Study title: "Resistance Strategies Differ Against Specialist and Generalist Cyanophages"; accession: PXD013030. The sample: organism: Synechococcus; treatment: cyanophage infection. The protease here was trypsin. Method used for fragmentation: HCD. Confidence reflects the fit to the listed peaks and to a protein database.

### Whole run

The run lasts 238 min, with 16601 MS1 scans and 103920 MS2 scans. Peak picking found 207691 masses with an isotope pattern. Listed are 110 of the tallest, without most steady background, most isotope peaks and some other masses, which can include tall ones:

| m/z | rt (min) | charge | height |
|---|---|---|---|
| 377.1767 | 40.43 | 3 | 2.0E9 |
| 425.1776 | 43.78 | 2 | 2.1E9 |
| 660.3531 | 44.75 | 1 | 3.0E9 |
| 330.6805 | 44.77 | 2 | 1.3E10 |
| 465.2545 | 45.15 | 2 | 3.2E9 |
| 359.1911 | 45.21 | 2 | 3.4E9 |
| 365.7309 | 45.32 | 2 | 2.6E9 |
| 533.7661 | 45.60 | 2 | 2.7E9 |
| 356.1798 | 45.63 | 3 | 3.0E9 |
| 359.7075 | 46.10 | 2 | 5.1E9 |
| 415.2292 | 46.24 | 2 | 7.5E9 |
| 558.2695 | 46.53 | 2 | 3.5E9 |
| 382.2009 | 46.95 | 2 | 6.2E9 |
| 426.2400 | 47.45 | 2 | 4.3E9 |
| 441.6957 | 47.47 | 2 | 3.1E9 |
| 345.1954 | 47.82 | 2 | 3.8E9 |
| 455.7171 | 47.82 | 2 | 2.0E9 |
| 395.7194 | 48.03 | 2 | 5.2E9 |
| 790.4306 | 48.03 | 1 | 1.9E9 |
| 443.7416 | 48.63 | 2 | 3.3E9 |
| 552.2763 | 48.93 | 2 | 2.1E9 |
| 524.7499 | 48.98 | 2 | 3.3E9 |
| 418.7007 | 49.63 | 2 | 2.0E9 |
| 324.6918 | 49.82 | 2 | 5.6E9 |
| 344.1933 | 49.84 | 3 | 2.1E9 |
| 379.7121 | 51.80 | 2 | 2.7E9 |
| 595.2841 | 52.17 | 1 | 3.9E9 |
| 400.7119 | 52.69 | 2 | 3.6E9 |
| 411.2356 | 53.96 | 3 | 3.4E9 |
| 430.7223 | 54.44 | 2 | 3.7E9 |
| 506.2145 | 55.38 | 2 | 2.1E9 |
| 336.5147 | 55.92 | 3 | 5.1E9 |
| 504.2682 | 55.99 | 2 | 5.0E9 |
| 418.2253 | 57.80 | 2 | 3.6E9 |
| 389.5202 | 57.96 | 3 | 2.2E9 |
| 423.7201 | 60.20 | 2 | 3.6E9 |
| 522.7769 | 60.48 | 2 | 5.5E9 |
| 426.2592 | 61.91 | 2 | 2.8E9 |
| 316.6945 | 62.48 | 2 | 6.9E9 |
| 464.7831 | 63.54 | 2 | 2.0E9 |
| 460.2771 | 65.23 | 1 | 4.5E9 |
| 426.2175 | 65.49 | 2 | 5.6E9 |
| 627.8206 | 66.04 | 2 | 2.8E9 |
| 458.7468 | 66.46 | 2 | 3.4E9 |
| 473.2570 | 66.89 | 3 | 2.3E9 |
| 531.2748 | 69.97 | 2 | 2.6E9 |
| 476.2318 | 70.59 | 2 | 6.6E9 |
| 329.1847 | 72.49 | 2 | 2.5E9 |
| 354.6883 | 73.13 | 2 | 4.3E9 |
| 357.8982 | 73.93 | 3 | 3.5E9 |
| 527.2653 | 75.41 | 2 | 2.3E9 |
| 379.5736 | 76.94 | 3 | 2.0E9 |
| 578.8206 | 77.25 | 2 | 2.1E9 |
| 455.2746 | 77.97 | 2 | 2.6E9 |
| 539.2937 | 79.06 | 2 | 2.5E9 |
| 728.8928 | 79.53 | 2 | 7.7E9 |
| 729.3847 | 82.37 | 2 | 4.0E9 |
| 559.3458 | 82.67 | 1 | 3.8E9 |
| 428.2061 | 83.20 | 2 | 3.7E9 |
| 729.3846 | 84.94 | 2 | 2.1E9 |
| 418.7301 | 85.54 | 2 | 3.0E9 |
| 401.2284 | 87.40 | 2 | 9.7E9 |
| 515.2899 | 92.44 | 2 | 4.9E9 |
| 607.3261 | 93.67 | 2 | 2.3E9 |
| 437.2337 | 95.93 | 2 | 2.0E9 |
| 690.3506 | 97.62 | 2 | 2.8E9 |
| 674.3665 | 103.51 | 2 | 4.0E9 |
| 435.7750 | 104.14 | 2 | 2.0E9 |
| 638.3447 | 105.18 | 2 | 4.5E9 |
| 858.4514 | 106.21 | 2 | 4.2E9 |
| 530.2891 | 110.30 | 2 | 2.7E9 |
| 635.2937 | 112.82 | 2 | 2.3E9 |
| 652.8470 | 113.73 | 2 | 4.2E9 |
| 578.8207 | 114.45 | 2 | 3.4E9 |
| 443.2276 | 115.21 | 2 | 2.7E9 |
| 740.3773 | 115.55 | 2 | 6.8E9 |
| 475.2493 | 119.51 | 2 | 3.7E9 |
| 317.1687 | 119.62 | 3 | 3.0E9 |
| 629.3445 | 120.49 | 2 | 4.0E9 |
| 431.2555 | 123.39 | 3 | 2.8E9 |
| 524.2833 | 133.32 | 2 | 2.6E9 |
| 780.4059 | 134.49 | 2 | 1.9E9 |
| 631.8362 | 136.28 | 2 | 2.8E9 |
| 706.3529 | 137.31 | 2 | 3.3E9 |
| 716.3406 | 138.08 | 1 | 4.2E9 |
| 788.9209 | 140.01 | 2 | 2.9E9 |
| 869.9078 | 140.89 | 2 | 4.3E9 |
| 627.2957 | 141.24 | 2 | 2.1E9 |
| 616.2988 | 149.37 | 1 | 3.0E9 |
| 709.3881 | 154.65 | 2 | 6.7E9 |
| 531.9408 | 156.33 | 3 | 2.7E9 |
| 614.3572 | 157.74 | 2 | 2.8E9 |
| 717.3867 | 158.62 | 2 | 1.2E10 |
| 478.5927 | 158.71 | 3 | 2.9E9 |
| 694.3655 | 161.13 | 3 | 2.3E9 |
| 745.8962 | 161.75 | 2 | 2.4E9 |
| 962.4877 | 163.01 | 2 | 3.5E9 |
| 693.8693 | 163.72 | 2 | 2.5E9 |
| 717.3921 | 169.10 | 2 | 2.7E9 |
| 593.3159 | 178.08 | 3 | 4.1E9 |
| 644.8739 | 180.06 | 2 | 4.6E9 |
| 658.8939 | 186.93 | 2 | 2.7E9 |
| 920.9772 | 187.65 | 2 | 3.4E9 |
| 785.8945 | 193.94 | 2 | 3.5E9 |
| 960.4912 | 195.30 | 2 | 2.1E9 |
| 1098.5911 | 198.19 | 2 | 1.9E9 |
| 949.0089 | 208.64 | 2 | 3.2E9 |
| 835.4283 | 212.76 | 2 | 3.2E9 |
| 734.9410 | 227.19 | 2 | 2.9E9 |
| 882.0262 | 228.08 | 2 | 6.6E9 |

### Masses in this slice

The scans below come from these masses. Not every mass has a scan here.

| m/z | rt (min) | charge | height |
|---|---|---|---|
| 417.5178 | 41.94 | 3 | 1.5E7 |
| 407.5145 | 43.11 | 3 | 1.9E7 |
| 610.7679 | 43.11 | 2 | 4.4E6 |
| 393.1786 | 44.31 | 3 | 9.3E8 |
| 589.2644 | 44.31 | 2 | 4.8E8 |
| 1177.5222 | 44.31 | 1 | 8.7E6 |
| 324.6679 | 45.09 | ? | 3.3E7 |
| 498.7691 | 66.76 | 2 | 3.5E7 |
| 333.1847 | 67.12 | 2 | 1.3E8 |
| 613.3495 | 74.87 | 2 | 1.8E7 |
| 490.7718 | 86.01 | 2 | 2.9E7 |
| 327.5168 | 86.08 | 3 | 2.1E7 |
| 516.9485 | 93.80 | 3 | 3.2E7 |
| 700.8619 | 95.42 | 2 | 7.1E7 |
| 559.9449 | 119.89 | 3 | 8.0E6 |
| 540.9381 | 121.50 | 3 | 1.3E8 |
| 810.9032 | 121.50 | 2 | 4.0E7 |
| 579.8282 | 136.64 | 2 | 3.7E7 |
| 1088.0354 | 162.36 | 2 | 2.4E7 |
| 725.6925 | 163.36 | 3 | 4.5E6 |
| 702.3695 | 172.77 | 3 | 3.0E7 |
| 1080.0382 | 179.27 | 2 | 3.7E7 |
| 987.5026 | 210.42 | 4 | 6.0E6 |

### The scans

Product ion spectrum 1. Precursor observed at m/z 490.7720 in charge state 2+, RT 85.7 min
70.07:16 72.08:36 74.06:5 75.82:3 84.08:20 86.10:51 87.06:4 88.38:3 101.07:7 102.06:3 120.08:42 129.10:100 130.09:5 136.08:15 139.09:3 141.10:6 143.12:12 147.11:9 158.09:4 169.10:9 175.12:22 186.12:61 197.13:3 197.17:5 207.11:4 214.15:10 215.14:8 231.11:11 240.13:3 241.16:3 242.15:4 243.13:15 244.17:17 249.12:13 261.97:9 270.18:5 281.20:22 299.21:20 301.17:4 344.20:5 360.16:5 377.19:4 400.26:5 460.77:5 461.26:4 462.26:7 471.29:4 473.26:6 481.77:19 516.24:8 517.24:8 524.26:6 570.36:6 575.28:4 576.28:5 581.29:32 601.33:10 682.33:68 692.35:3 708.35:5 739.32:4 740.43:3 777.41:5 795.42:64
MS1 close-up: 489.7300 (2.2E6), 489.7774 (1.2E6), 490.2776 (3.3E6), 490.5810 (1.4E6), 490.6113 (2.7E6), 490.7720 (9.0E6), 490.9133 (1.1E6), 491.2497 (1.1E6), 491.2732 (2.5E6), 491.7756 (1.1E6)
Assigned peaks: immonium T at 74.06 | immonium K-NH3 at 84.08 | immonium L/I at 86.10 | immonium F at 120.08 | y1-NH3 at 158.09 | b2-NH3 at 169.10 | y1 at 175.12 | b2 at 186.12 | int LT-H2O at 197.13 | int LT at 215.14 | b3-H2O at 281.20 | b3 at 299.21 | y3 at 377.19 | b4 at 400.26 | y8^2 at 462.26 | prec-H2O^2 at 481.77 | y4 at 524.26 | y5 at 581.29 | y6 at 682.33 | y7-H2O at 777.41 | y7 at 795.42
Ranking:
1) GKLTGFAMR: 99%

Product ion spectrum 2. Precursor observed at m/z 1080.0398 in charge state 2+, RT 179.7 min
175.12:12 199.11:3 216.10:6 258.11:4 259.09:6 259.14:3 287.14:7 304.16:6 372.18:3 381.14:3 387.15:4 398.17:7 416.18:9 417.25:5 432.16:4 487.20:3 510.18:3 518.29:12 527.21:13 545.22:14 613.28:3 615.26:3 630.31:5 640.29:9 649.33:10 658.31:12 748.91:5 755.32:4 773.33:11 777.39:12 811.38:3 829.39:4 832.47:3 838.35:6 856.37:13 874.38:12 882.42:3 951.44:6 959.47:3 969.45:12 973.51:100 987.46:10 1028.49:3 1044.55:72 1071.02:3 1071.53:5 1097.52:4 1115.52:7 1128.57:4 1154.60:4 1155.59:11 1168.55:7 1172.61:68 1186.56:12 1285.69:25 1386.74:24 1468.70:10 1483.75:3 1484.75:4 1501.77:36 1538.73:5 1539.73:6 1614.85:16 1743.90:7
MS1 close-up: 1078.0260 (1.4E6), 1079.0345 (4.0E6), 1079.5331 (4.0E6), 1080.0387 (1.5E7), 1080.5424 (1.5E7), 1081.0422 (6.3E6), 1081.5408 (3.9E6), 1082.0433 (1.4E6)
Assigned peaks: y1 at 175.12 | b3 at 216.10 | int GAE at 258.11 | int EE at 259.09 | a4 at 259.14 | b4 at 287.14 | y2 at 304.16 | int EEL at 372.18 | int GAEE at 387.15 | b5-H2O at 398.17 | b5 at 416.18 | y3 at 417.25 | int EELD at 487.20 | y4 at 518.29 | b6-H2O at 527.21 | b6 at 545.22 | a7 at 630.31 | b7-H2O at 640.29 | y5 at 649.33 | b7 at 658.31 | b8-H2O at 755.32 | b8 at 773.33 | y6 at 777.39 | b9-H2O at 856.37 | b9 at 874.38 | a10 at 959.47 | b10-H2O at 969.45 | y8 at 973.51 | b10 at 987.46 | y9 at 1044.55 | prec-H2O^2 at 1071.02 | prec-NH3^2 at 1071.53 | b11-H2O at 1097.52 | b11 at 1115.52 | y10-H2O at 1154.60 | y10-NH3 at 1155.59 | b12-H2O at 1168.55 | y10 at 1172.61 | b12 at 1186.56 | y11 at 1285.69 | y12 at 1386.74 | y13-H2O at 1483.75 | y13-NH3 at 1484.75 | y13 at 1501.77 | y14 at 1614.85 | y15 at 1743.90
Ranking:
1) SAGAEELDTLQAPVQMTLER: 99%

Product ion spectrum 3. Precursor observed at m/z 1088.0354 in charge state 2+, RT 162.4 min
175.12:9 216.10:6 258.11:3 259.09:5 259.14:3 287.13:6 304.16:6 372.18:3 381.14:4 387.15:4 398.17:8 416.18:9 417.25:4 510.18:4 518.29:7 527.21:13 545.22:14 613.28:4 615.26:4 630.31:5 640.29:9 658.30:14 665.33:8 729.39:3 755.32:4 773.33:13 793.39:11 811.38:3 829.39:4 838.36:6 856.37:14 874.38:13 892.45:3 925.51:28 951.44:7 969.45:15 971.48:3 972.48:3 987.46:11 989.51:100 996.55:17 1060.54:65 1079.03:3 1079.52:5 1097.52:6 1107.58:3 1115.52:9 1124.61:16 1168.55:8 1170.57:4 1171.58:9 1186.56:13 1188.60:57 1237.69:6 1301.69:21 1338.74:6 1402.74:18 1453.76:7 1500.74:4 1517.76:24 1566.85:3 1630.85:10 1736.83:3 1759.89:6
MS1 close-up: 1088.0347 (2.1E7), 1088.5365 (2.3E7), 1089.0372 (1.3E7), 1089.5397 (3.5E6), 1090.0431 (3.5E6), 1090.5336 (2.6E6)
Relative to scan 2, the neutral mass is about 15.99 Da heavier. Shared peaks include scan 2's b9, b10, b11, b12, y1, y2, y3 and y4. Shifted by that mass: that scan's y5 to 665.33, y6 to 793.39, y8 to 989.51, y9 to 1060.54, y10 to 1188.60.
Assigned peaks: y1 at 175.12 | b3 at 216.10 | int GAE at 258.11 | int EE at 259.09 | a4 at 259.14 | b4 at 287.13 | y2 at 304.16 | int EEL at 372.18 | int GAEE at 387.15 | b5-H2O at 398.17 | b5 at 416.18 | y3 at 417.25 | y4 at 518.29 | b6-H2O at 527.21 | b6 at 545.22 | a7 at 630.31 | b7-H2O at 640.29 | b7 at 658.30 | y5 at 665.33 | y6-CH4SO at 729.39 | b8-H2O at 755.32 | b8 at 773.33 | y6 at 793.39 | b9-H2O at 856.37 | b9 at 874.38 | y7 at 892.45 | y8-CH4SO at 925.51 | b10-H2O at 969.45 | y17-H2O^2 at 971.48 | y8-NH3 at 972.48 | b10 at 987.46 | y8 at 989.51 | y9-CH4SO at 996.55 | y9 at 1060.54 | prec-H2O^2 at 1079.03 | prec-NH3^2 at 1079.52 | b11-H2O at 1097.52 | b11 at 1115.52 | y10-CH4SO at 1124.61 | b12-H2O at 1168.55 | y10-NH3 at 1171.58 | b12 at 1186.56 | y10 at 1188.60 | y11-CH4SO at 1237.69 | y11 at 1301.69 | y12-CH4SO at 1338.74 | y12 at 1402.74 | y13-CH4SO at 1453.76 | y13-NH3 at 1500.74 | y13 at 1517.76 | y14-CH4SO at 1566.85 | y14 at 1630.85 | y15 at 1759.89
Ranking:
1) SAGAEELDTLQAPVQM[+15.9949]TLER: 99%

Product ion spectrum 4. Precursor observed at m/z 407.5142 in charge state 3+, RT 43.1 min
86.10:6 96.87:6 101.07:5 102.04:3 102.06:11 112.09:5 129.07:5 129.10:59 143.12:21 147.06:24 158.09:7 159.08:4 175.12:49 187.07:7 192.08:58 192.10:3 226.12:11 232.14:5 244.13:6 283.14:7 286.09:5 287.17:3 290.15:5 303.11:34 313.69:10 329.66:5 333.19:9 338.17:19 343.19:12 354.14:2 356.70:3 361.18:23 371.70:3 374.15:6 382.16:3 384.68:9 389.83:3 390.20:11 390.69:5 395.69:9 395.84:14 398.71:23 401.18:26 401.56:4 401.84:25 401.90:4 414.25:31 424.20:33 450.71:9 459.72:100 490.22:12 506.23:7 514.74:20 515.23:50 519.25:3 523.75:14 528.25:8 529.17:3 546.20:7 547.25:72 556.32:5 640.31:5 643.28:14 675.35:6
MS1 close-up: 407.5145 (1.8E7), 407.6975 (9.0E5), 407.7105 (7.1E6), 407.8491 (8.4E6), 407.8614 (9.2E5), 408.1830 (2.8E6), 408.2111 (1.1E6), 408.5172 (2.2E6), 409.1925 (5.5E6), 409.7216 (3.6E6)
Assigned peaks: immonium Q at 101.07 | immonium E at 102.06 | immonium R-NH3 at 112.09 | int AG at 129.07 | a1 at 147.06 | y1-NH3 at 158.09 | int GE-CO at 159.08 | y1 at 175.12 | int GE at 187.07 | int DK at 244.13 | b2-NH3 at 286.09 | y2 at 290.15 | b2 at 303.11 | y6-NH3^2 at 329.66 | y6^2 at 338.17 | y3 at 361.18 | b3 at 374.15 | y7^2 at 395.69 | prec-NH3^3 at 401.84 | y8^2 at 424.20 | y9-H2O^2 at 450.71 | y9^2 at 459.72 | y4 at 490.22 | y10-H2O^2 at 514.74 | y10-NH3^2 at 515.23 | y10^2 at 523.75 | b5-NH3 at 529.17 | b5 at 546.20 | y5 at 547.25 | y6 at 675.35
Ranking:
1) [+43.0058]-MQAGDKGEADR: 85%

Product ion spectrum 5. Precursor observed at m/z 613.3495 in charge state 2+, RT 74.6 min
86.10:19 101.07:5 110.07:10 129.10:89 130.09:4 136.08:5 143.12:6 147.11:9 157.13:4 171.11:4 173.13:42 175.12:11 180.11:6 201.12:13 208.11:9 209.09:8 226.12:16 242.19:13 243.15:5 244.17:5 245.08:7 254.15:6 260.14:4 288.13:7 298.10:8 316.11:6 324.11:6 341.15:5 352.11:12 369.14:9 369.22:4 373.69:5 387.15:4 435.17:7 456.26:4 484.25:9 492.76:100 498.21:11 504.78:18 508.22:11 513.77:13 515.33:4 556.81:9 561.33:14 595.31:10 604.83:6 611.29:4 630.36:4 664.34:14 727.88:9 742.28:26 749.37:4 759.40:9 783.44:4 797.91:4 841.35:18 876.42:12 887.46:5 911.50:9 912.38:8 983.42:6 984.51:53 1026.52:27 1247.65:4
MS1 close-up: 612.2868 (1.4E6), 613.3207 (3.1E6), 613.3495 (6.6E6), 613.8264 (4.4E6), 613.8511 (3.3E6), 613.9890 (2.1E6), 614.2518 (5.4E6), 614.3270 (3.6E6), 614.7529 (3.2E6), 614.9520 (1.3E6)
Assigned peaks: immonium L/I at 86.10 | immonium Q at 101.07 | y1 at 175.12 | b2 at 242.19 | y8-NH3^2 at 484.25 | y8^2 at 492.76 | y4 at 515.33 | y9^2 at 556.81 | y5 at 630.36 | y6 at 759.40 | y7 at 887.46 | y8 at 984.51
Ranking:
1) LKPQEDLQVR: 99%
Probably mixed in: EDAAVEDYC[+57.0215]R/2 at m/z 614.25, with b2 at 245.08 | b3 at 316.11 | b4 at 387.15 | y5 at 742.28 | y6 at 841.35 | y8 at 983.42

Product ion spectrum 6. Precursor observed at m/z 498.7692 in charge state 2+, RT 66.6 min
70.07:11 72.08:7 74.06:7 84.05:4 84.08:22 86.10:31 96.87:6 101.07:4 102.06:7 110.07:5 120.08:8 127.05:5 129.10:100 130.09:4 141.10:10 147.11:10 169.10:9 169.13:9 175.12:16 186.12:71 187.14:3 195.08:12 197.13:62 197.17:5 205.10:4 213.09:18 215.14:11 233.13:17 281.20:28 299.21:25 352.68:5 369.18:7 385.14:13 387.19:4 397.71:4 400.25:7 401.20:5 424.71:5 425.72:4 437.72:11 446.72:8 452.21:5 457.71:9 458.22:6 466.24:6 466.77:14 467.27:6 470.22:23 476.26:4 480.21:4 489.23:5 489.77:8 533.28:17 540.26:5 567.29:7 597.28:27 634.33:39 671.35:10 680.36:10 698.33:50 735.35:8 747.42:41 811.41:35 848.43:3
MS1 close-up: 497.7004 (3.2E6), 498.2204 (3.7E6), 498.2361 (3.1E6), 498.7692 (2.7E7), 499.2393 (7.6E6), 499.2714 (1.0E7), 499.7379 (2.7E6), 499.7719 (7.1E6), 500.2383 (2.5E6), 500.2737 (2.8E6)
Against scan 1, this peptide measures about 15.99 Da heavier. The peaks in common include scan 1's b2, b3, b4 and y1. Shifted by that mass: scan 1's y4 to 540.26, y5 to 597.28, y6 to 698.33, y7 to 811.41.
Assigned peaks: immonium T at 74.06 | immonium K-NH3 at 84.08 | immonium L/I at 86.10 | immonium F at 120.08 | b2-NH3 at 169.10 | y1 at 175.12 | b2 at 186.12 | b3-H2O at 281.20 | b3 at 299.21 | b4 at 400.25 | prec-CH4SO^2 at 466.77 | y4-CH4SO at 476.26 | y5-CH4SO at 533.28 | y4 at 540.26 | y5 at 597.28 | y6-CH4SO at 634.33 | y6 at 698.33 | y7-CH4SO at 747.42 | y7 at 811.41
Ranking:
1) GKLTGFAM[+15.9949]R: 99%

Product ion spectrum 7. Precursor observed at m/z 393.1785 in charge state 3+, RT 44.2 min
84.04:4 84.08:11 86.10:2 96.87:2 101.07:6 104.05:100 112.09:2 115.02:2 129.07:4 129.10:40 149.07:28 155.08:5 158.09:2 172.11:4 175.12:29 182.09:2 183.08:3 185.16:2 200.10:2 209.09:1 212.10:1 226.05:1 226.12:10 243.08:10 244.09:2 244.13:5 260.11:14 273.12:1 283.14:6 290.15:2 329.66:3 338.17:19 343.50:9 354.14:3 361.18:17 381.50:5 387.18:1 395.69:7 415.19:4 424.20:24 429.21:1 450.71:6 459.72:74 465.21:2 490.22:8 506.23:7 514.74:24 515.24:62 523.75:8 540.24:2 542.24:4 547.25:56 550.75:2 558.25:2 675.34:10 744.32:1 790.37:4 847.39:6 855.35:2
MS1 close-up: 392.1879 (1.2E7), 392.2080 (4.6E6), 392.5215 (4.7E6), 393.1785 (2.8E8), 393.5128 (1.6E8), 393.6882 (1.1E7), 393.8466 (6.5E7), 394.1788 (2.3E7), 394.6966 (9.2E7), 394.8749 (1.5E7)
Against scan 4, the neutral mass is about 43.01 Da lighter. Shared peaks include that scan's y4, y5, y6, y6^2, y7^2, y8^2, y9^2 and y10^2. Shifted by that mass: that scan's b2 to 260.11.
Assigned peaks: immonium E-H2O at 84.04 | immonium K-NH3 at 84.08 | immonium Q at 101.07 | immonium M at 104.05 | immonium R-NH3 at 112.09 | int AG at 129.07 | y1-NH3 at 158.09 | int QA-CO at 172.11 | y1 at 175.12 | int QA at 200.10 | b2-NH3 at 243.08 | int AGD at 244.09 | int DK at 244.13 | b2 at 260.11 | y2-NH3 at 273.12 | y2 at 290.15 | y6-NH3^2 at 329.66 | y6^2 at 338.17 | y3 at 361.18 | prec-H2O^3 at 387.18 | y7^2 at 395.69 | y8-H2O^2 at 415.19 | y8^2 at 424.20 | y9-H2O^2 at 450.71 | y9^2 at 459.72 | y4 at 490.22 | y10-H2O^2 at 514.74 | y10-NH3^2 at 515.24 | y10^2 at 523.75 | y5 at 547.25 | y6 at 675.34 | y7 at 790.37 | y8 at 847.39
Ranking:
1) MQAGDKGEADR: 90%

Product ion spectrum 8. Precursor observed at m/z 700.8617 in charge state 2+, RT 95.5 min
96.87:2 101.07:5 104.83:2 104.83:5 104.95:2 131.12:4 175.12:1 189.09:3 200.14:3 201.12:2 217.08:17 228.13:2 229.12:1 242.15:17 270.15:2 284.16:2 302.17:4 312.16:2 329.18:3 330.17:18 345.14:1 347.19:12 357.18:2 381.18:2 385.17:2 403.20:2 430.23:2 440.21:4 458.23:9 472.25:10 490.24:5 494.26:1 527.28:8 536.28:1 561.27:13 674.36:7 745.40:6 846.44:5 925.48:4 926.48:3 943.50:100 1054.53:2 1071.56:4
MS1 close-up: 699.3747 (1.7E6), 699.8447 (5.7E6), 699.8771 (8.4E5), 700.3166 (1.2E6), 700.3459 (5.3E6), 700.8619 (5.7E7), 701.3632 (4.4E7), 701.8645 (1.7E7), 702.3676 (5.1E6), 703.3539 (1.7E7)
Assigned peaks: immonium Q at 101.07 | y1 at 175.12 | a2 at 189.09 | int DL-CO at 201.12 | b2 at 217.08 | int DL at 229.12 | int LQ at 242.15 | int PTA at 270.15 | a3 at 302.17 | b3-H2O at 312.16 | int IASG at 329.18 | b3 at 330.17 | int DLQ at 357.18 | y4 at 403.20 | a4 at 430.23 | b4-H2O at 440.21 | b4 at 458.23 | y10^2 at 472.25 | y5 at 490.24 | y11-H2O^2 at 527.28 | y11^2 at 536.28 | y6 at 561.27 | y7 at 674.36 | y8 at 745.40 | y9 at 846.44 | y10-H2O at 925.48 | y10-NH3 at 926.48 | y10 at 943.50 | y11-NH3 at 1054.53 | y11 at 1071.56
Ranking:
1) TDLQPTAIASGGNR: 99%

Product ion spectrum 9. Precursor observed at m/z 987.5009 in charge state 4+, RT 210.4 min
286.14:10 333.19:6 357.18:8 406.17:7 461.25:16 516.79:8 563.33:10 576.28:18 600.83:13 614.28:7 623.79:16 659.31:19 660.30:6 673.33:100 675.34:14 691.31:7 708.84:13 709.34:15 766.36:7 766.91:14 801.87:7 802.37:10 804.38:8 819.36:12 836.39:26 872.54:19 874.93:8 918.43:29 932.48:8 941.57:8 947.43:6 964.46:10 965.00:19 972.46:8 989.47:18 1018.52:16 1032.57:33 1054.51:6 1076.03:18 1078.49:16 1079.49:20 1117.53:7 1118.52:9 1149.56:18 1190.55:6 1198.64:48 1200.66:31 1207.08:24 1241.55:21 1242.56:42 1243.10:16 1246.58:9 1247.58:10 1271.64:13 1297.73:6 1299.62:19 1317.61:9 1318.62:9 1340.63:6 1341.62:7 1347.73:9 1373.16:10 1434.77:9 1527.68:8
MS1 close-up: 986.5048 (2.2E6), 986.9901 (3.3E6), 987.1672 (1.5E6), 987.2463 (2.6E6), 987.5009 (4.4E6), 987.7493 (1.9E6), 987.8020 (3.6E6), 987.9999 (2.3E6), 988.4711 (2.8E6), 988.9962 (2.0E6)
Assigned peaks: b9^2 at 516.79 | b5 at 563.33 | b11^2 at 600.83 | y6 at 675.34 | b14^2 at 766.91 | y7 at 804.38 | b8 at 872.54 | y19^2 at 1018.52 | b9 at 1032.57 | y20^2 at 1076.03 | y21^2 at 1149.56 | y11 at 1198.64 | b11 at 1200.66 | y22^2 at 1207.08 | b23-NH3^2 at 1247.58 | y12 at 1297.73 | y24^2 at 1299.62 | b12 at 1347.73 | y25^2 at 1373.16 | y13 at 1434.77
Ranking:
1) AIQLHPLVC[+57.0215]PAFNADFDGDQMAVHVPLAIEAQTEAR at M+2: 90%

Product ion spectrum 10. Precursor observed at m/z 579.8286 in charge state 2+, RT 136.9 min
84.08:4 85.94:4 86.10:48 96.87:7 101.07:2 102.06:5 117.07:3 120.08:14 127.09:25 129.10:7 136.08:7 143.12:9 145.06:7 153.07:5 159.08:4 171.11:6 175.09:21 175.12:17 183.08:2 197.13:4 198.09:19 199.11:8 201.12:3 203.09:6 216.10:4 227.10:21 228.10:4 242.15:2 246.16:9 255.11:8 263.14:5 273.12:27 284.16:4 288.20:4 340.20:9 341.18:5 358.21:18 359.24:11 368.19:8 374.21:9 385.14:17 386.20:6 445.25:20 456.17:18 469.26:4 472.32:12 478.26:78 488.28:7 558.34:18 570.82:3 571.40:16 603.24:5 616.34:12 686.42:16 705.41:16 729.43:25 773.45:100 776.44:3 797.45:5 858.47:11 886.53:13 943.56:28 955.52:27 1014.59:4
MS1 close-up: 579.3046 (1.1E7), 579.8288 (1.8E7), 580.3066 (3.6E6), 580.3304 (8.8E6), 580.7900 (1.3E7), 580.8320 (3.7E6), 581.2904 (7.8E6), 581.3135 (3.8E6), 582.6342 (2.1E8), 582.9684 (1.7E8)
Assigned peaks: immonium L/I at 86.10 | a2 at 117.07 | int GI-CO at 143.12 | b2 at 145.06 | int SA at 159.08 | int GI at 171.11 | y1 at 175.12 | b3-H2O at 198.09 | int IS at 201.12 | b3 at 216.10 | int AGI at 242.15 | y2 at 246.16 | b4-H2O at 255.11 | b4 at 273.12 | a5 at 358.21 | y3 at 359.24 | b5-H2O at 368.19 | b5 at 386.20 | y4 at 472.32 | prec-H2O^2 at 570.82 | y5 at 571.40 | y6 at 686.42 | y7 at 773.45 | y8 at 886.53 | y9 at 943.56 | y10 at 1014.59
Ranking:
1) GSAGISDVLIAR: 99%

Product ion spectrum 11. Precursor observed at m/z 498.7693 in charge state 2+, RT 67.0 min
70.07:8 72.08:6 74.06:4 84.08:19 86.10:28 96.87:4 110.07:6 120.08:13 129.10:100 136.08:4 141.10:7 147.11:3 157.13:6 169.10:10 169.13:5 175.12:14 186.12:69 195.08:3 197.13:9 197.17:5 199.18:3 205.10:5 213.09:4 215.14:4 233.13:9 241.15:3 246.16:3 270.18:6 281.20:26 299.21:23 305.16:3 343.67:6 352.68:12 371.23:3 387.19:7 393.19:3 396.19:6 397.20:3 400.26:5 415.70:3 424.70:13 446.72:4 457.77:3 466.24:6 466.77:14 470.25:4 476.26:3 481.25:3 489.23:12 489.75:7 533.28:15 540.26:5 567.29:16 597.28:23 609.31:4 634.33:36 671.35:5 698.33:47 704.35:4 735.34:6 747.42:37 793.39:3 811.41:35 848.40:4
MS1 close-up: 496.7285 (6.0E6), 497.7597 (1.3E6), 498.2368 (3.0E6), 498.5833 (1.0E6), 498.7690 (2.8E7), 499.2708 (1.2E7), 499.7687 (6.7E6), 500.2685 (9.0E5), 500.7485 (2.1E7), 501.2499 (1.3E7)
Same precursor as scan 6 and at about the same time. Recurring here: scan 6's b2, b3, b4, y1, y4, y5, y6 and y7.
Assigned peaks: immonium T at 74.06 | immonium K-NH3 at 84.08 | immonium L/I at 86.10 | immonium F at 120.08 | b2-NH3 at 169.10 | y1 at 175.12 | b2 at 186.12 | int LT-H2O at 197.13 | int GF at 205.10 | int LT at 215.14 | b3-H2O at 281.20 | b3 at 299.21 | y3 at 393.19 | y7-H2O^2 at 397.20 | b4 at 400.26 | prec-CH4SO^2 at 466.77 | y8^2 at 470.25 | y4-CH4SO at 476.26 | y5-CH4SO at 533.28 | y4 at 540.26 | y5 at 597.28 | y6-CH4SO at 634.33 | y6 at 698.33 | y7-CH4SO at 747.42 | y7-H2O at 793.39 | y7 at 811.41
Ranking:
1) GKLTGFAM[+15.9949]R: 99%

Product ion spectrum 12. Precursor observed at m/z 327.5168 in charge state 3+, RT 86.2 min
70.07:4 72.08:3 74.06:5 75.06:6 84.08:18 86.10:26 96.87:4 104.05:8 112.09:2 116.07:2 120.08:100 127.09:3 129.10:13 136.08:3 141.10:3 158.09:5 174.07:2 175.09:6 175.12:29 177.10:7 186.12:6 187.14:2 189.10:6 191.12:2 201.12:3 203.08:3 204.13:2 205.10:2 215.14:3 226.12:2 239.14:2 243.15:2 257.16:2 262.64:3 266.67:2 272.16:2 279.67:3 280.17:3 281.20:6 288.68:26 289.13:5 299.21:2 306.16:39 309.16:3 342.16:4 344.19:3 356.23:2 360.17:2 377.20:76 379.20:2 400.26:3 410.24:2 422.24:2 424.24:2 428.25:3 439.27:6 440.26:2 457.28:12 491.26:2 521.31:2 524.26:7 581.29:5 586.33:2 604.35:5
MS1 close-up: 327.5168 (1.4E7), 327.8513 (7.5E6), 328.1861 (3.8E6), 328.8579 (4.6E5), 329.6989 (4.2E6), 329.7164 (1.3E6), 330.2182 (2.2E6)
Same neutral mass as scan 1, in a different charge state and at about the same time. Shared peaks include that scan's b2, b3, b4, y1, y3, y4 and y5.
Assigned peaks: immonium T at 74.06 | immonium K-NH3 at 84.08 | immonium L/I at 86.10 | immonium M at 104.05 | immonium R-NH3 at 112.09 | immonium F at 120.08 | b3-H2O^2 at 141.10 | y1-NH3 at 158.09 | int AM-CO at 175.09 | y1 at 175.12 | int GF-CO at 177.10 | b2 at 186.12 | int LT-CO at 187.14 | y3^2 at 189.10 | int AM at 203.08 | int GF at 205.10 | int LT at 215.14 | y4^2 at 262.64 | int LTG at 272.16 | b3-H2O at 281.20 | y2-NH3 at 289.13 | b3 at 299.21 | y2 at 306.16 | y3-NH3 at 360.17 | y3 at 377.20 | b4 at 400.26 | b5-H2O at 439.27 | b5 at 457.28 | y4 at 524.26 | y5 at 581.29 | b6-H2O at 586.33 | b6 at 604.35
Ranking:
1) GKLTGFAMR: 99%

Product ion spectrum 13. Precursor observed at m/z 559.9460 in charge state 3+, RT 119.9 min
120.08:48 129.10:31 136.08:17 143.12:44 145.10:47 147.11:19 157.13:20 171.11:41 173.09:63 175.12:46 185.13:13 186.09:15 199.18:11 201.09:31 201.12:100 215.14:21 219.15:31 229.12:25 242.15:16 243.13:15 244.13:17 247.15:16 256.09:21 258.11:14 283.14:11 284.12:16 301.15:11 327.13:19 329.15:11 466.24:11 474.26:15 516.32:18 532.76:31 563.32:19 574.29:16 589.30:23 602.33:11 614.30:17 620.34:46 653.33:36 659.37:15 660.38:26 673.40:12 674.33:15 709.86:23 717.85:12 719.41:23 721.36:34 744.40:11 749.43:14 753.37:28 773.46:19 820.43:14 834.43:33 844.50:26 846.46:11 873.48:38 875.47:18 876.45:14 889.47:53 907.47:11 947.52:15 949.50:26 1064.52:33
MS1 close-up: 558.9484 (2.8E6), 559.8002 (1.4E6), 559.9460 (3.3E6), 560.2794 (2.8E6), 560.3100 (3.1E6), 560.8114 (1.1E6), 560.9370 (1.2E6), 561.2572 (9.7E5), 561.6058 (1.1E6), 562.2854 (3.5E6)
Assigned peaks: immonium Y at 136.08 | a2 at 145.10 | b2 at 173.09 | y1 at 175.12 | int GAI at 242.15 | b3 at 244.13 | int AEG at 258.11 | int AAEG at 329.15 | int IH[+57.0215]TG at 466.24 | y9^2 at 532.76 | y10^2 at 589.30 | y5 at 614.30 | y12^2 at 653.33 | y13^2 at 717.85 | y14^2 at 753.37 | b11 at 1064.52
Ranking:
1) TAAEGAISSYIH[+57.0215]TGSR: 35%

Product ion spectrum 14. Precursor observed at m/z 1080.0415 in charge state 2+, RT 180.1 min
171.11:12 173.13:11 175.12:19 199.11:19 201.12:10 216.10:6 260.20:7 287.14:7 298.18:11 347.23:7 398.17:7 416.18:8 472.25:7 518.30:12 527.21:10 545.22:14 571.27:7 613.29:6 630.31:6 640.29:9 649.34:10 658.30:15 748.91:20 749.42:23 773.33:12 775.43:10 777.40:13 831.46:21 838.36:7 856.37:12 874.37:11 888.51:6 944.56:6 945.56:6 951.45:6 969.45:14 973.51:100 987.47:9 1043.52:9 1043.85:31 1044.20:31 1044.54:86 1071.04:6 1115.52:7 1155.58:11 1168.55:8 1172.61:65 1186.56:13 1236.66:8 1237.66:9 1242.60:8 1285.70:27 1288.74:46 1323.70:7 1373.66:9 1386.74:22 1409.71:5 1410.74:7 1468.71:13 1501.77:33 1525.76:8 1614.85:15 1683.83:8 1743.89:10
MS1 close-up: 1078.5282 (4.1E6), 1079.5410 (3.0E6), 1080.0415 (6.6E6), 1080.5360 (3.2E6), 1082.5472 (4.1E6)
Same precursor as scan 2 and at about the same time. Recurring here: that scan's y8, y9, y10, y11, y12, y13, y14 and y15.
Assigned peaks: y1 at 175.12 | b3 at 216.10 | b4 at 287.14 | b5-H2O at 398.17 | b5 at 416.18 | y4 at 518.30 | b6-H2O at 527.21 | b6 at 545.22 | a7 at 630.31 | b7-H2O at 640.29 | y5 at 649.34 | b7 at 658.30 | b8 at 773.33 | y6 at 777.40 | b9-H2O at 856.37 | b10-H2O at 969.45 | y8 at 973.51 | b10 at 987.47 | y9 at 1044.54 | prec-H2O^2 at 1071.04 | b11 at 1115.52 | y10-NH3 at 1155.58 | b12-H2O at 1168.55 | y10 at 1172.61 | b12 at 1186.56 | y11 at 1285.70 | y12 at 1386.74 | y13 at 1501.77 | y14 at 1614.85 | y15 at 1743.89
Ranking:
1) SAGAEELDTLQAPVQMTLER: 99%

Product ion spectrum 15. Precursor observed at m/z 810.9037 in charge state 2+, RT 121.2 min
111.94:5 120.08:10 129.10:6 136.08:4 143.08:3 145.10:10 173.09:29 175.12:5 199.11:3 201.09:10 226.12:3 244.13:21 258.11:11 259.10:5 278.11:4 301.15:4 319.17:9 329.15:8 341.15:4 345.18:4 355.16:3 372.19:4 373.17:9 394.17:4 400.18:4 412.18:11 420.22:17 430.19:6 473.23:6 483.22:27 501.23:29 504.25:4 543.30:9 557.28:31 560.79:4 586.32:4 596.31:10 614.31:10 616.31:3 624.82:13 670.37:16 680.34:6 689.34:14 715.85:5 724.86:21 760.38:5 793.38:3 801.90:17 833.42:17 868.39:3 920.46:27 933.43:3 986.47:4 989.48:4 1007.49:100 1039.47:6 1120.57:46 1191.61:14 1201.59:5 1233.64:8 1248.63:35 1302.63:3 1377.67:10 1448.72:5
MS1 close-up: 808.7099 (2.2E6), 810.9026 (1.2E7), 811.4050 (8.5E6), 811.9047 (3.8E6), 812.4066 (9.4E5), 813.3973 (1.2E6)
Assigned peaks: immonium Y at 136.08 | int AA at 143.08 | a2 at 145.10 | b2 at 173.09 | y1 at 175.12 | int AE at 201.09 | b3-H2O at 226.12 | b3 at 244.13 | int AEG at 258.11 | y3 at 319.17 | int AAEG at 329.15 | a4 at 345.18 | b4-H2O at 355.16 | b4 at 373.17 | b5-H2O at 412.18 | y4 at 420.22 | b5 at 430.19 | a6 at 473.23 | b6-H2O at 483.22 | b6 at 501.23 | y9^2 at 504.25 | y5 at 557.28 | y10^2 at 560.79 | a7 at 586.32 | y11^2 at 596.31 | b7 at 614.31 | y12-NH3^2 at 616.31 | y12^2 at 624.82 | y6 at 670.37 | y13^2 at 689.34 | y14-H2O^2 at 715.85 | y14^2 at 724.86 | y15^2 at 760.38 | prec-H2O^2 at 801.90 | y7 at 833.42 | y8 at 920.46 | b10-H2O at 933.43 | y9-H2O at 989.48 | y9 at 1007.49 | y10 at 1120.57 | y11 at 1191.61 | b12 at 1201.59 | y12 at 1248.63 | b13 at 1302.63 | y13 at 1377.67 | y14 at 1448.72
Ranking:
1) TAAEGAISSYIHTGSR: 99%

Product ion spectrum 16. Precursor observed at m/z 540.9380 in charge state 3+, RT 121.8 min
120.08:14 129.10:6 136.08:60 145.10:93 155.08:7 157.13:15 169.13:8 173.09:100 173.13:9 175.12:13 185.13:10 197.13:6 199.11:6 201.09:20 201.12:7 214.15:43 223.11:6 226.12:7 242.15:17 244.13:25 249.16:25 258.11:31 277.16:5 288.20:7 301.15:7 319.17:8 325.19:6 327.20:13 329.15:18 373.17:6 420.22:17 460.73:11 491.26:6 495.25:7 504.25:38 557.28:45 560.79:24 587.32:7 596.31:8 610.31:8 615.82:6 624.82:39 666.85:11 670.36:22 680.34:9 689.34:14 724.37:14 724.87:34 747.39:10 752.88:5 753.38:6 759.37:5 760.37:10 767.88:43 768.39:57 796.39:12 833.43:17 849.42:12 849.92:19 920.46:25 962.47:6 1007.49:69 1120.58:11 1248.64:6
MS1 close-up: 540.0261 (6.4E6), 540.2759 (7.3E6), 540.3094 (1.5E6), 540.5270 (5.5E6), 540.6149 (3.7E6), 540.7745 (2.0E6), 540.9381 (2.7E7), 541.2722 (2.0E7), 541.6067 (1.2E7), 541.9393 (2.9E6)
The same neutral mass as scan 15, at another charge. The peaks in common include scan 15's y10, y10^2, y11^2, y12, y12^2, y13^2, y14^2 and y15^2.
Assigned peaks: immonium Y at 136.08 | a2 at 145.10 | b2-H2O at 155.08 | int AI-CO at 157.13 | b2 at 173.09 | int IS-CO at 173.13 | y1 at 175.12 | int AI at 185.13 | int AE at 201.09 | int IS at 201.12 | b3-H2O at 226.12 | int GAI at 242.15 | b3 at 244.13 | int YI-CO at 249.16 | int AEG at 258.11 | int YI at 277.16 | y3 at 319.17 | int AAEG at 329.15 | b4 at 373.17 | y4 at 420.22 | y8^2 at 460.73 | y9-H2O^2 at 495.25 | y9^2 at 504.25 | y5 at 557.28 | y10^2 at 560.79 | y11^2 at 596.31 | y12-H2O^2 at 615.82 | y12^2 at 624.82 | y6 at 670.36 | b14^2 at 680.34 | y13^2 at 689.34 | y14^2 at 724.87 | y15^2 at 760.37 | y7 at 833.43 | y8 at 920.46 | y9 at 1007.49 | y10 at 1120.58 | y12 at 1248.64
Ranking:
1) TAAEGAISSYIHTGSR: 99%

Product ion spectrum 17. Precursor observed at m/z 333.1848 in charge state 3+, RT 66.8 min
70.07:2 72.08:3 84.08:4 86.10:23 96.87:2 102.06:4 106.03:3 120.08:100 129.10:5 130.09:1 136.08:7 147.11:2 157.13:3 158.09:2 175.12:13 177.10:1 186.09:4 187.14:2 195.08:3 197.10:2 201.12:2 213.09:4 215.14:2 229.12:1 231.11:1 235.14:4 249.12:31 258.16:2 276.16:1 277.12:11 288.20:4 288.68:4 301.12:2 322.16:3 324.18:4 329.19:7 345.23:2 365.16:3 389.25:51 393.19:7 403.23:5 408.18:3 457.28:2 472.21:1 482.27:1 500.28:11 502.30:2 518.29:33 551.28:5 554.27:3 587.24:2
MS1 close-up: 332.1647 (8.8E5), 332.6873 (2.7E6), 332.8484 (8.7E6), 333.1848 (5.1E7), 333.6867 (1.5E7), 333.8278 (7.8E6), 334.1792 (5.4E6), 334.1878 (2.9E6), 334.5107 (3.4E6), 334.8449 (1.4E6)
Assigned peaks: -
Ranking: none found

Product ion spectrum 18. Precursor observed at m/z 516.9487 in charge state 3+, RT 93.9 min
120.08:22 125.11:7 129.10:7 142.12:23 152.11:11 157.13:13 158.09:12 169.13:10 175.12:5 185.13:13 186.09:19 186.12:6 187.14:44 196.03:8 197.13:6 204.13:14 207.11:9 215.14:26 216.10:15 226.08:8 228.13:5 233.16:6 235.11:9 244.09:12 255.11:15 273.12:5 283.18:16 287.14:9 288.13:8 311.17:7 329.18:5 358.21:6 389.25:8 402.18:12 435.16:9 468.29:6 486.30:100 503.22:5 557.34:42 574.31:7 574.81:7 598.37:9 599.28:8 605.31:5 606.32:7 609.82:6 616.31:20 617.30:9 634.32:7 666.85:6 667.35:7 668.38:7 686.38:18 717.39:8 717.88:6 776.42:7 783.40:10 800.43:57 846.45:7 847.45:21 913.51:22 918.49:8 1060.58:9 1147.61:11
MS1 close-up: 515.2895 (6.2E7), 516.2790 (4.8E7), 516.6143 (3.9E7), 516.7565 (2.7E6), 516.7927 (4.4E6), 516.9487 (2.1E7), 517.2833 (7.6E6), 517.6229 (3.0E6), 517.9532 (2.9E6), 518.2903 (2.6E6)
Assigned peaks: -
Ranking: unassigned

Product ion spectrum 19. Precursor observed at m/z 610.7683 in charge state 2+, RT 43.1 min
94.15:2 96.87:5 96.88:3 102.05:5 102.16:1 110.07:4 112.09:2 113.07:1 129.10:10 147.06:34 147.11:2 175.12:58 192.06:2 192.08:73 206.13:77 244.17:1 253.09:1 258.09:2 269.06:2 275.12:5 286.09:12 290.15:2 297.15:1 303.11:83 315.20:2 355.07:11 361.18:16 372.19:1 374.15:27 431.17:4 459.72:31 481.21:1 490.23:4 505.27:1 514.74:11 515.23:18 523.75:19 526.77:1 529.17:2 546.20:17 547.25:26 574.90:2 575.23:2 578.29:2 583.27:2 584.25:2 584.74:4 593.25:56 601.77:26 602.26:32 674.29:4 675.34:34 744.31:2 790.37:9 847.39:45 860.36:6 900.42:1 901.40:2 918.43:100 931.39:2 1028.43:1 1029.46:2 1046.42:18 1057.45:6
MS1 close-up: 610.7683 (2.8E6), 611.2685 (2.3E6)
The same neutral mass as scan 4, at another charge and at about the same time. The peaks in common include scan 4's y1, y2, y3, y4, y5, y6, y9^2 and y10^2.
Assigned peaks: immonium R-NH3 at 112.09 | a1 at 147.06 | y1 at 175.12 | a2 at 275.12 | b2-NH3 at 286.09 | y2 at 290.15 | b2 at 303.11 | y3 at 361.18 | int AGDK at 372.19 | b3 at 374.15 | b4 at 431.17 | y9^2 at 459.72 | y4 at 490.23 | y10-H2O^2 at 514.74 | y10-NH3^2 at 515.23 | y10^2 at 523.75 | b5-NH3 at 529.17 | b5 at 546.20 | y5 at 547.25 | prec-H2O^2 at 601.77 | prec-NH3^2 at 602.26 | b6 at 674.29 | y6 at 675.34 | y7 at 790.37 | y8 at 847.39 | b8 at 860.36 | y9-H2O at 900.42 | y9-NH3 at 901.40 | y9 at 918.43 | b9 at 931.39 | y10-NH3 at 1029.46 | b10 at 1046.42
Ranking:
1) [+43.0058]-MQAGDKGEADR: 80%

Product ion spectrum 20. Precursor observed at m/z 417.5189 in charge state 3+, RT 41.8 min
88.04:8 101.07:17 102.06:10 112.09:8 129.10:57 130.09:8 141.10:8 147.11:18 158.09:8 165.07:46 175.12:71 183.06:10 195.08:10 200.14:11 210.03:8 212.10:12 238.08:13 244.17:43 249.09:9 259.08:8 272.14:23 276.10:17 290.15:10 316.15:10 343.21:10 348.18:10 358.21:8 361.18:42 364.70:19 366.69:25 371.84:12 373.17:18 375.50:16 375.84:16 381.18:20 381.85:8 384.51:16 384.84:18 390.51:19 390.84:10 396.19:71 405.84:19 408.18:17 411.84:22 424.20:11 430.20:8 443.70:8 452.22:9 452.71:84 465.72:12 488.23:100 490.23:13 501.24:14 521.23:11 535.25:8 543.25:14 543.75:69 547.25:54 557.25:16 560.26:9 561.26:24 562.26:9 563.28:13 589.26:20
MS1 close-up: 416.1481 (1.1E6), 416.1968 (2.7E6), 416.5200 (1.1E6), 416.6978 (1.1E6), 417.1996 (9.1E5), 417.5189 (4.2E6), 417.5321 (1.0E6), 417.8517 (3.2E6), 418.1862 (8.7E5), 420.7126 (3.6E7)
Compared with scan 7, this peptide measures about 73.02 Da heavier. The peaks in common include scan 7's y1, y2, y3, y4 and y5.
Assigned peaks: immonium D at 88.04 | immonium Q at 101.07 | immonium E at 102.06 | immonium R-NH3 at 112.09 | y1-NH3 at 158.09 | y1 at 175.12 | b2-CH4SO at 212.10 | b2-NH3 at 259.08 | y2-H2O at 272.14 | b2 at 276.10 | y2 at 290.15 | y3 at 361.18 | y6^2 at 366.69 | prec-CH4SO^3 at 396.19 | prec-NH3^3 at 411.84 | y7^2 at 424.20 | y8-H2O^2 at 443.70 | y8^2 at 452.71 | y9^2 at 488.23 | y4 at 490.23 | y10-H2O^2 at 543.25 | y10-NH3^2 at 543.75 | y5 at 547.25
Ranking:
1) M[+15.9949]QAGDK[+57.0215]GEADR: 70%

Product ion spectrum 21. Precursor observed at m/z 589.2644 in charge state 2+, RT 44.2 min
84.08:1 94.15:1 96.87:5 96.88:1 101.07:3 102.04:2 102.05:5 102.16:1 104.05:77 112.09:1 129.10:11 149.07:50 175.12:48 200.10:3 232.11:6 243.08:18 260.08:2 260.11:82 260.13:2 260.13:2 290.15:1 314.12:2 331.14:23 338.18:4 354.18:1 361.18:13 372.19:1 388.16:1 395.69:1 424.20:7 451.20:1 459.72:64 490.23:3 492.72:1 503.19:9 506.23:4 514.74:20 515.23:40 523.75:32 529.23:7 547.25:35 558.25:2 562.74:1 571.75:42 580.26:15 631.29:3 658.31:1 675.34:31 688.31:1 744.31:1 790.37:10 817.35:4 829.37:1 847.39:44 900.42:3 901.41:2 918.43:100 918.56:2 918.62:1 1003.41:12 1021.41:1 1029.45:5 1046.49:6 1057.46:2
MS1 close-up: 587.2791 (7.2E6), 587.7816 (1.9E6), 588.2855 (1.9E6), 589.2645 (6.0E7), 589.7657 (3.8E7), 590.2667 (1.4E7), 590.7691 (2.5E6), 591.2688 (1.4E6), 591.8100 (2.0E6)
The same neutral mass as scan 7, in a different charge state and at about the same time. Recurring here: that scan's y6, y6^2, y7, y7^2, y8, y8^2, y9^2 and y10^2.
Assigned peaks: immonium K-NH3 at 84.08 | immonium Q at 101.07 | immonium M at 104.05 | immonium R-NH3 at 112.09 | y1 at 175.12 | int QA at 200.10 | a2 at 232.11 | b2-NH3 at 243.08 | b2 at 260.11 | y2 at 290.15 | b3-NH3 at 314.12 | b3 at 331.14 | y6^2 at 338.18 | y3 at 361.18 | int AGDK at 372.19 | b4 at 388.16 | y7^2 at 395.69 | y8^2 at 424.20 | y9-NH3^2 at 451.20 | y9^2 at 459.72 | y4 at 490.23 | b5 at 503.19 | y10-H2O^2 at 514.74 | y10-NH3^2 at 515.23 | y10^2 at 523.75 | y5-H2O at 529.23 | y5 at 547.25 | prec-H2O^2 at 580.26 | b6 at 631.29 | y6-NH3 at 658.31 | y6 at 675.34 | b7 at 688.31 | y7 at 790.37 | b8 at 817.35 | y8-H2O at 829.37 | y8 at 847.39 | y9-H2O at 900.42 | y9-NH3 at 901.41 | y9 at 918.43 | b10 at 1003.41 | y10-NH3 at 1029.45 | y10 at 1046.49
Ranking:
1) MQAGDKGEADR: 90%

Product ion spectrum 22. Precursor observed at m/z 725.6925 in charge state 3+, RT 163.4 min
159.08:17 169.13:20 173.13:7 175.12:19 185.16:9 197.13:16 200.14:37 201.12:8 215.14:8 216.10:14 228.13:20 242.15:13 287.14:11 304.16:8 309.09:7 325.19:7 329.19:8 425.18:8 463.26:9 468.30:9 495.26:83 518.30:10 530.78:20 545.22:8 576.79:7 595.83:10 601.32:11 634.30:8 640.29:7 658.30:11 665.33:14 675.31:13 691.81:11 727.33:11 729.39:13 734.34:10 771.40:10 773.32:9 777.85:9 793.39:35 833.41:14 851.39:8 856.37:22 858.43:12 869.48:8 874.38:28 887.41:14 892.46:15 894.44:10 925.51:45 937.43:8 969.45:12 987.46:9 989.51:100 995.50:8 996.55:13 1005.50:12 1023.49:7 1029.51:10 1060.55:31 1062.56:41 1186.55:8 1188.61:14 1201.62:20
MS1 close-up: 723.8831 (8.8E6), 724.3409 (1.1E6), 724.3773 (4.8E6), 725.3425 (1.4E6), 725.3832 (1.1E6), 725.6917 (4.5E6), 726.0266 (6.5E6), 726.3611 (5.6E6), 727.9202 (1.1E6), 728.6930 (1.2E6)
Same neutral mass as scan 3, at another charge. Shared peaks include that scan's y2, y4, y5, y6, y7, y8, y9 and y10.
Assigned peaks: b2 at 159.08 | int PV-CO at 169.13 | y1 at 175.12 | int PV at 197.13 | int VQ-CO at 200.14 | int TL at 215.14 | b3 at 216.10 | int VQ at 228.13 | int LQ at 242.15 | b4 at 287.14 | y2 at 304.16 | int PVQ at 325.19 | y8-CH4SO^2 at 463.26 | y8^2 at 495.26 | y4 at 518.30 | y9^2 at 530.78 | b6 at 545.22 | b7-H2O at 640.29 | b7 at 658.30 | y5 at 665.33 | y6-CH4SO at 729.39 | y6 at 793.39 | b9-H2O at 856.37 | b9 at 874.38 | y7 at 892.46 | y8-CH4SO at 925.51 | b10-H2O at 969.45 | b10 at 987.46 | y8 at 989.51 | y9-CH4SO at 996.55 | y9 at 1060.55 | b12 at 1186.55 | y10 at 1188.61
Ranking:
1) SAGAEELDTLQAPVQM[+15.9949]TLER: 99%

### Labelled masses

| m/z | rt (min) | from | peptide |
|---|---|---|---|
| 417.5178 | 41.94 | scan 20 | M[+15.9949]QAGDK[+57.0215]GEADR (uncertain) |
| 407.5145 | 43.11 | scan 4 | [+43.0058]-MQAGDKGEADR |
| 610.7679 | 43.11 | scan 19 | [+43.0058]-MQAGDKGEADR (uncertain) |
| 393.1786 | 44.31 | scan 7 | MQAGDKGEADR |
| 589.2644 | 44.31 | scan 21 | MQAGDKGEADR |
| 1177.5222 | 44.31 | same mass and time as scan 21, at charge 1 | MQAGDKGEADR |
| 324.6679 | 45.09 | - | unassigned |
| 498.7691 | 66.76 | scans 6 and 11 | GKLTGFAM[+15.9949]R |
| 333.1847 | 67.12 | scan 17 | unassigned |
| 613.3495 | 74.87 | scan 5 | LKPQEDLQVR |
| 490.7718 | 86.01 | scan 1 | GKLTGFAMR |
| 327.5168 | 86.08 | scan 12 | GKLTGFAMR |
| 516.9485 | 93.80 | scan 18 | unassigned |
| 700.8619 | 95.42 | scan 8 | TDLQPTAIASGGNR |
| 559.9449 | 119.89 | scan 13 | TAAEGAISSYIH[+57.0215]TGSR (only a guess) |
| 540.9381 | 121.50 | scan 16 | TAAEGAISSYIHTGSR |
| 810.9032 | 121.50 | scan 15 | TAAEGAISSYIHTGSR |
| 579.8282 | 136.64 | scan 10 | GSAGISDVLIAR |
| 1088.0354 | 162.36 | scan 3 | SAGAEELDTLQAPVQM[+15.9949]TLER |
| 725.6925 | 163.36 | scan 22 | SAGAEELDTLQAPVQM[+15.9949]TLER |
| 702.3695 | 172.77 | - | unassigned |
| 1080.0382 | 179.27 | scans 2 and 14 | SAGAEELDTLQAPVQMTLER |
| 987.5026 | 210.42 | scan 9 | AIQLHPLVC[+57.0215]PAFNADFDGDQMAVHVPLAIEAQTEAR at M+2 |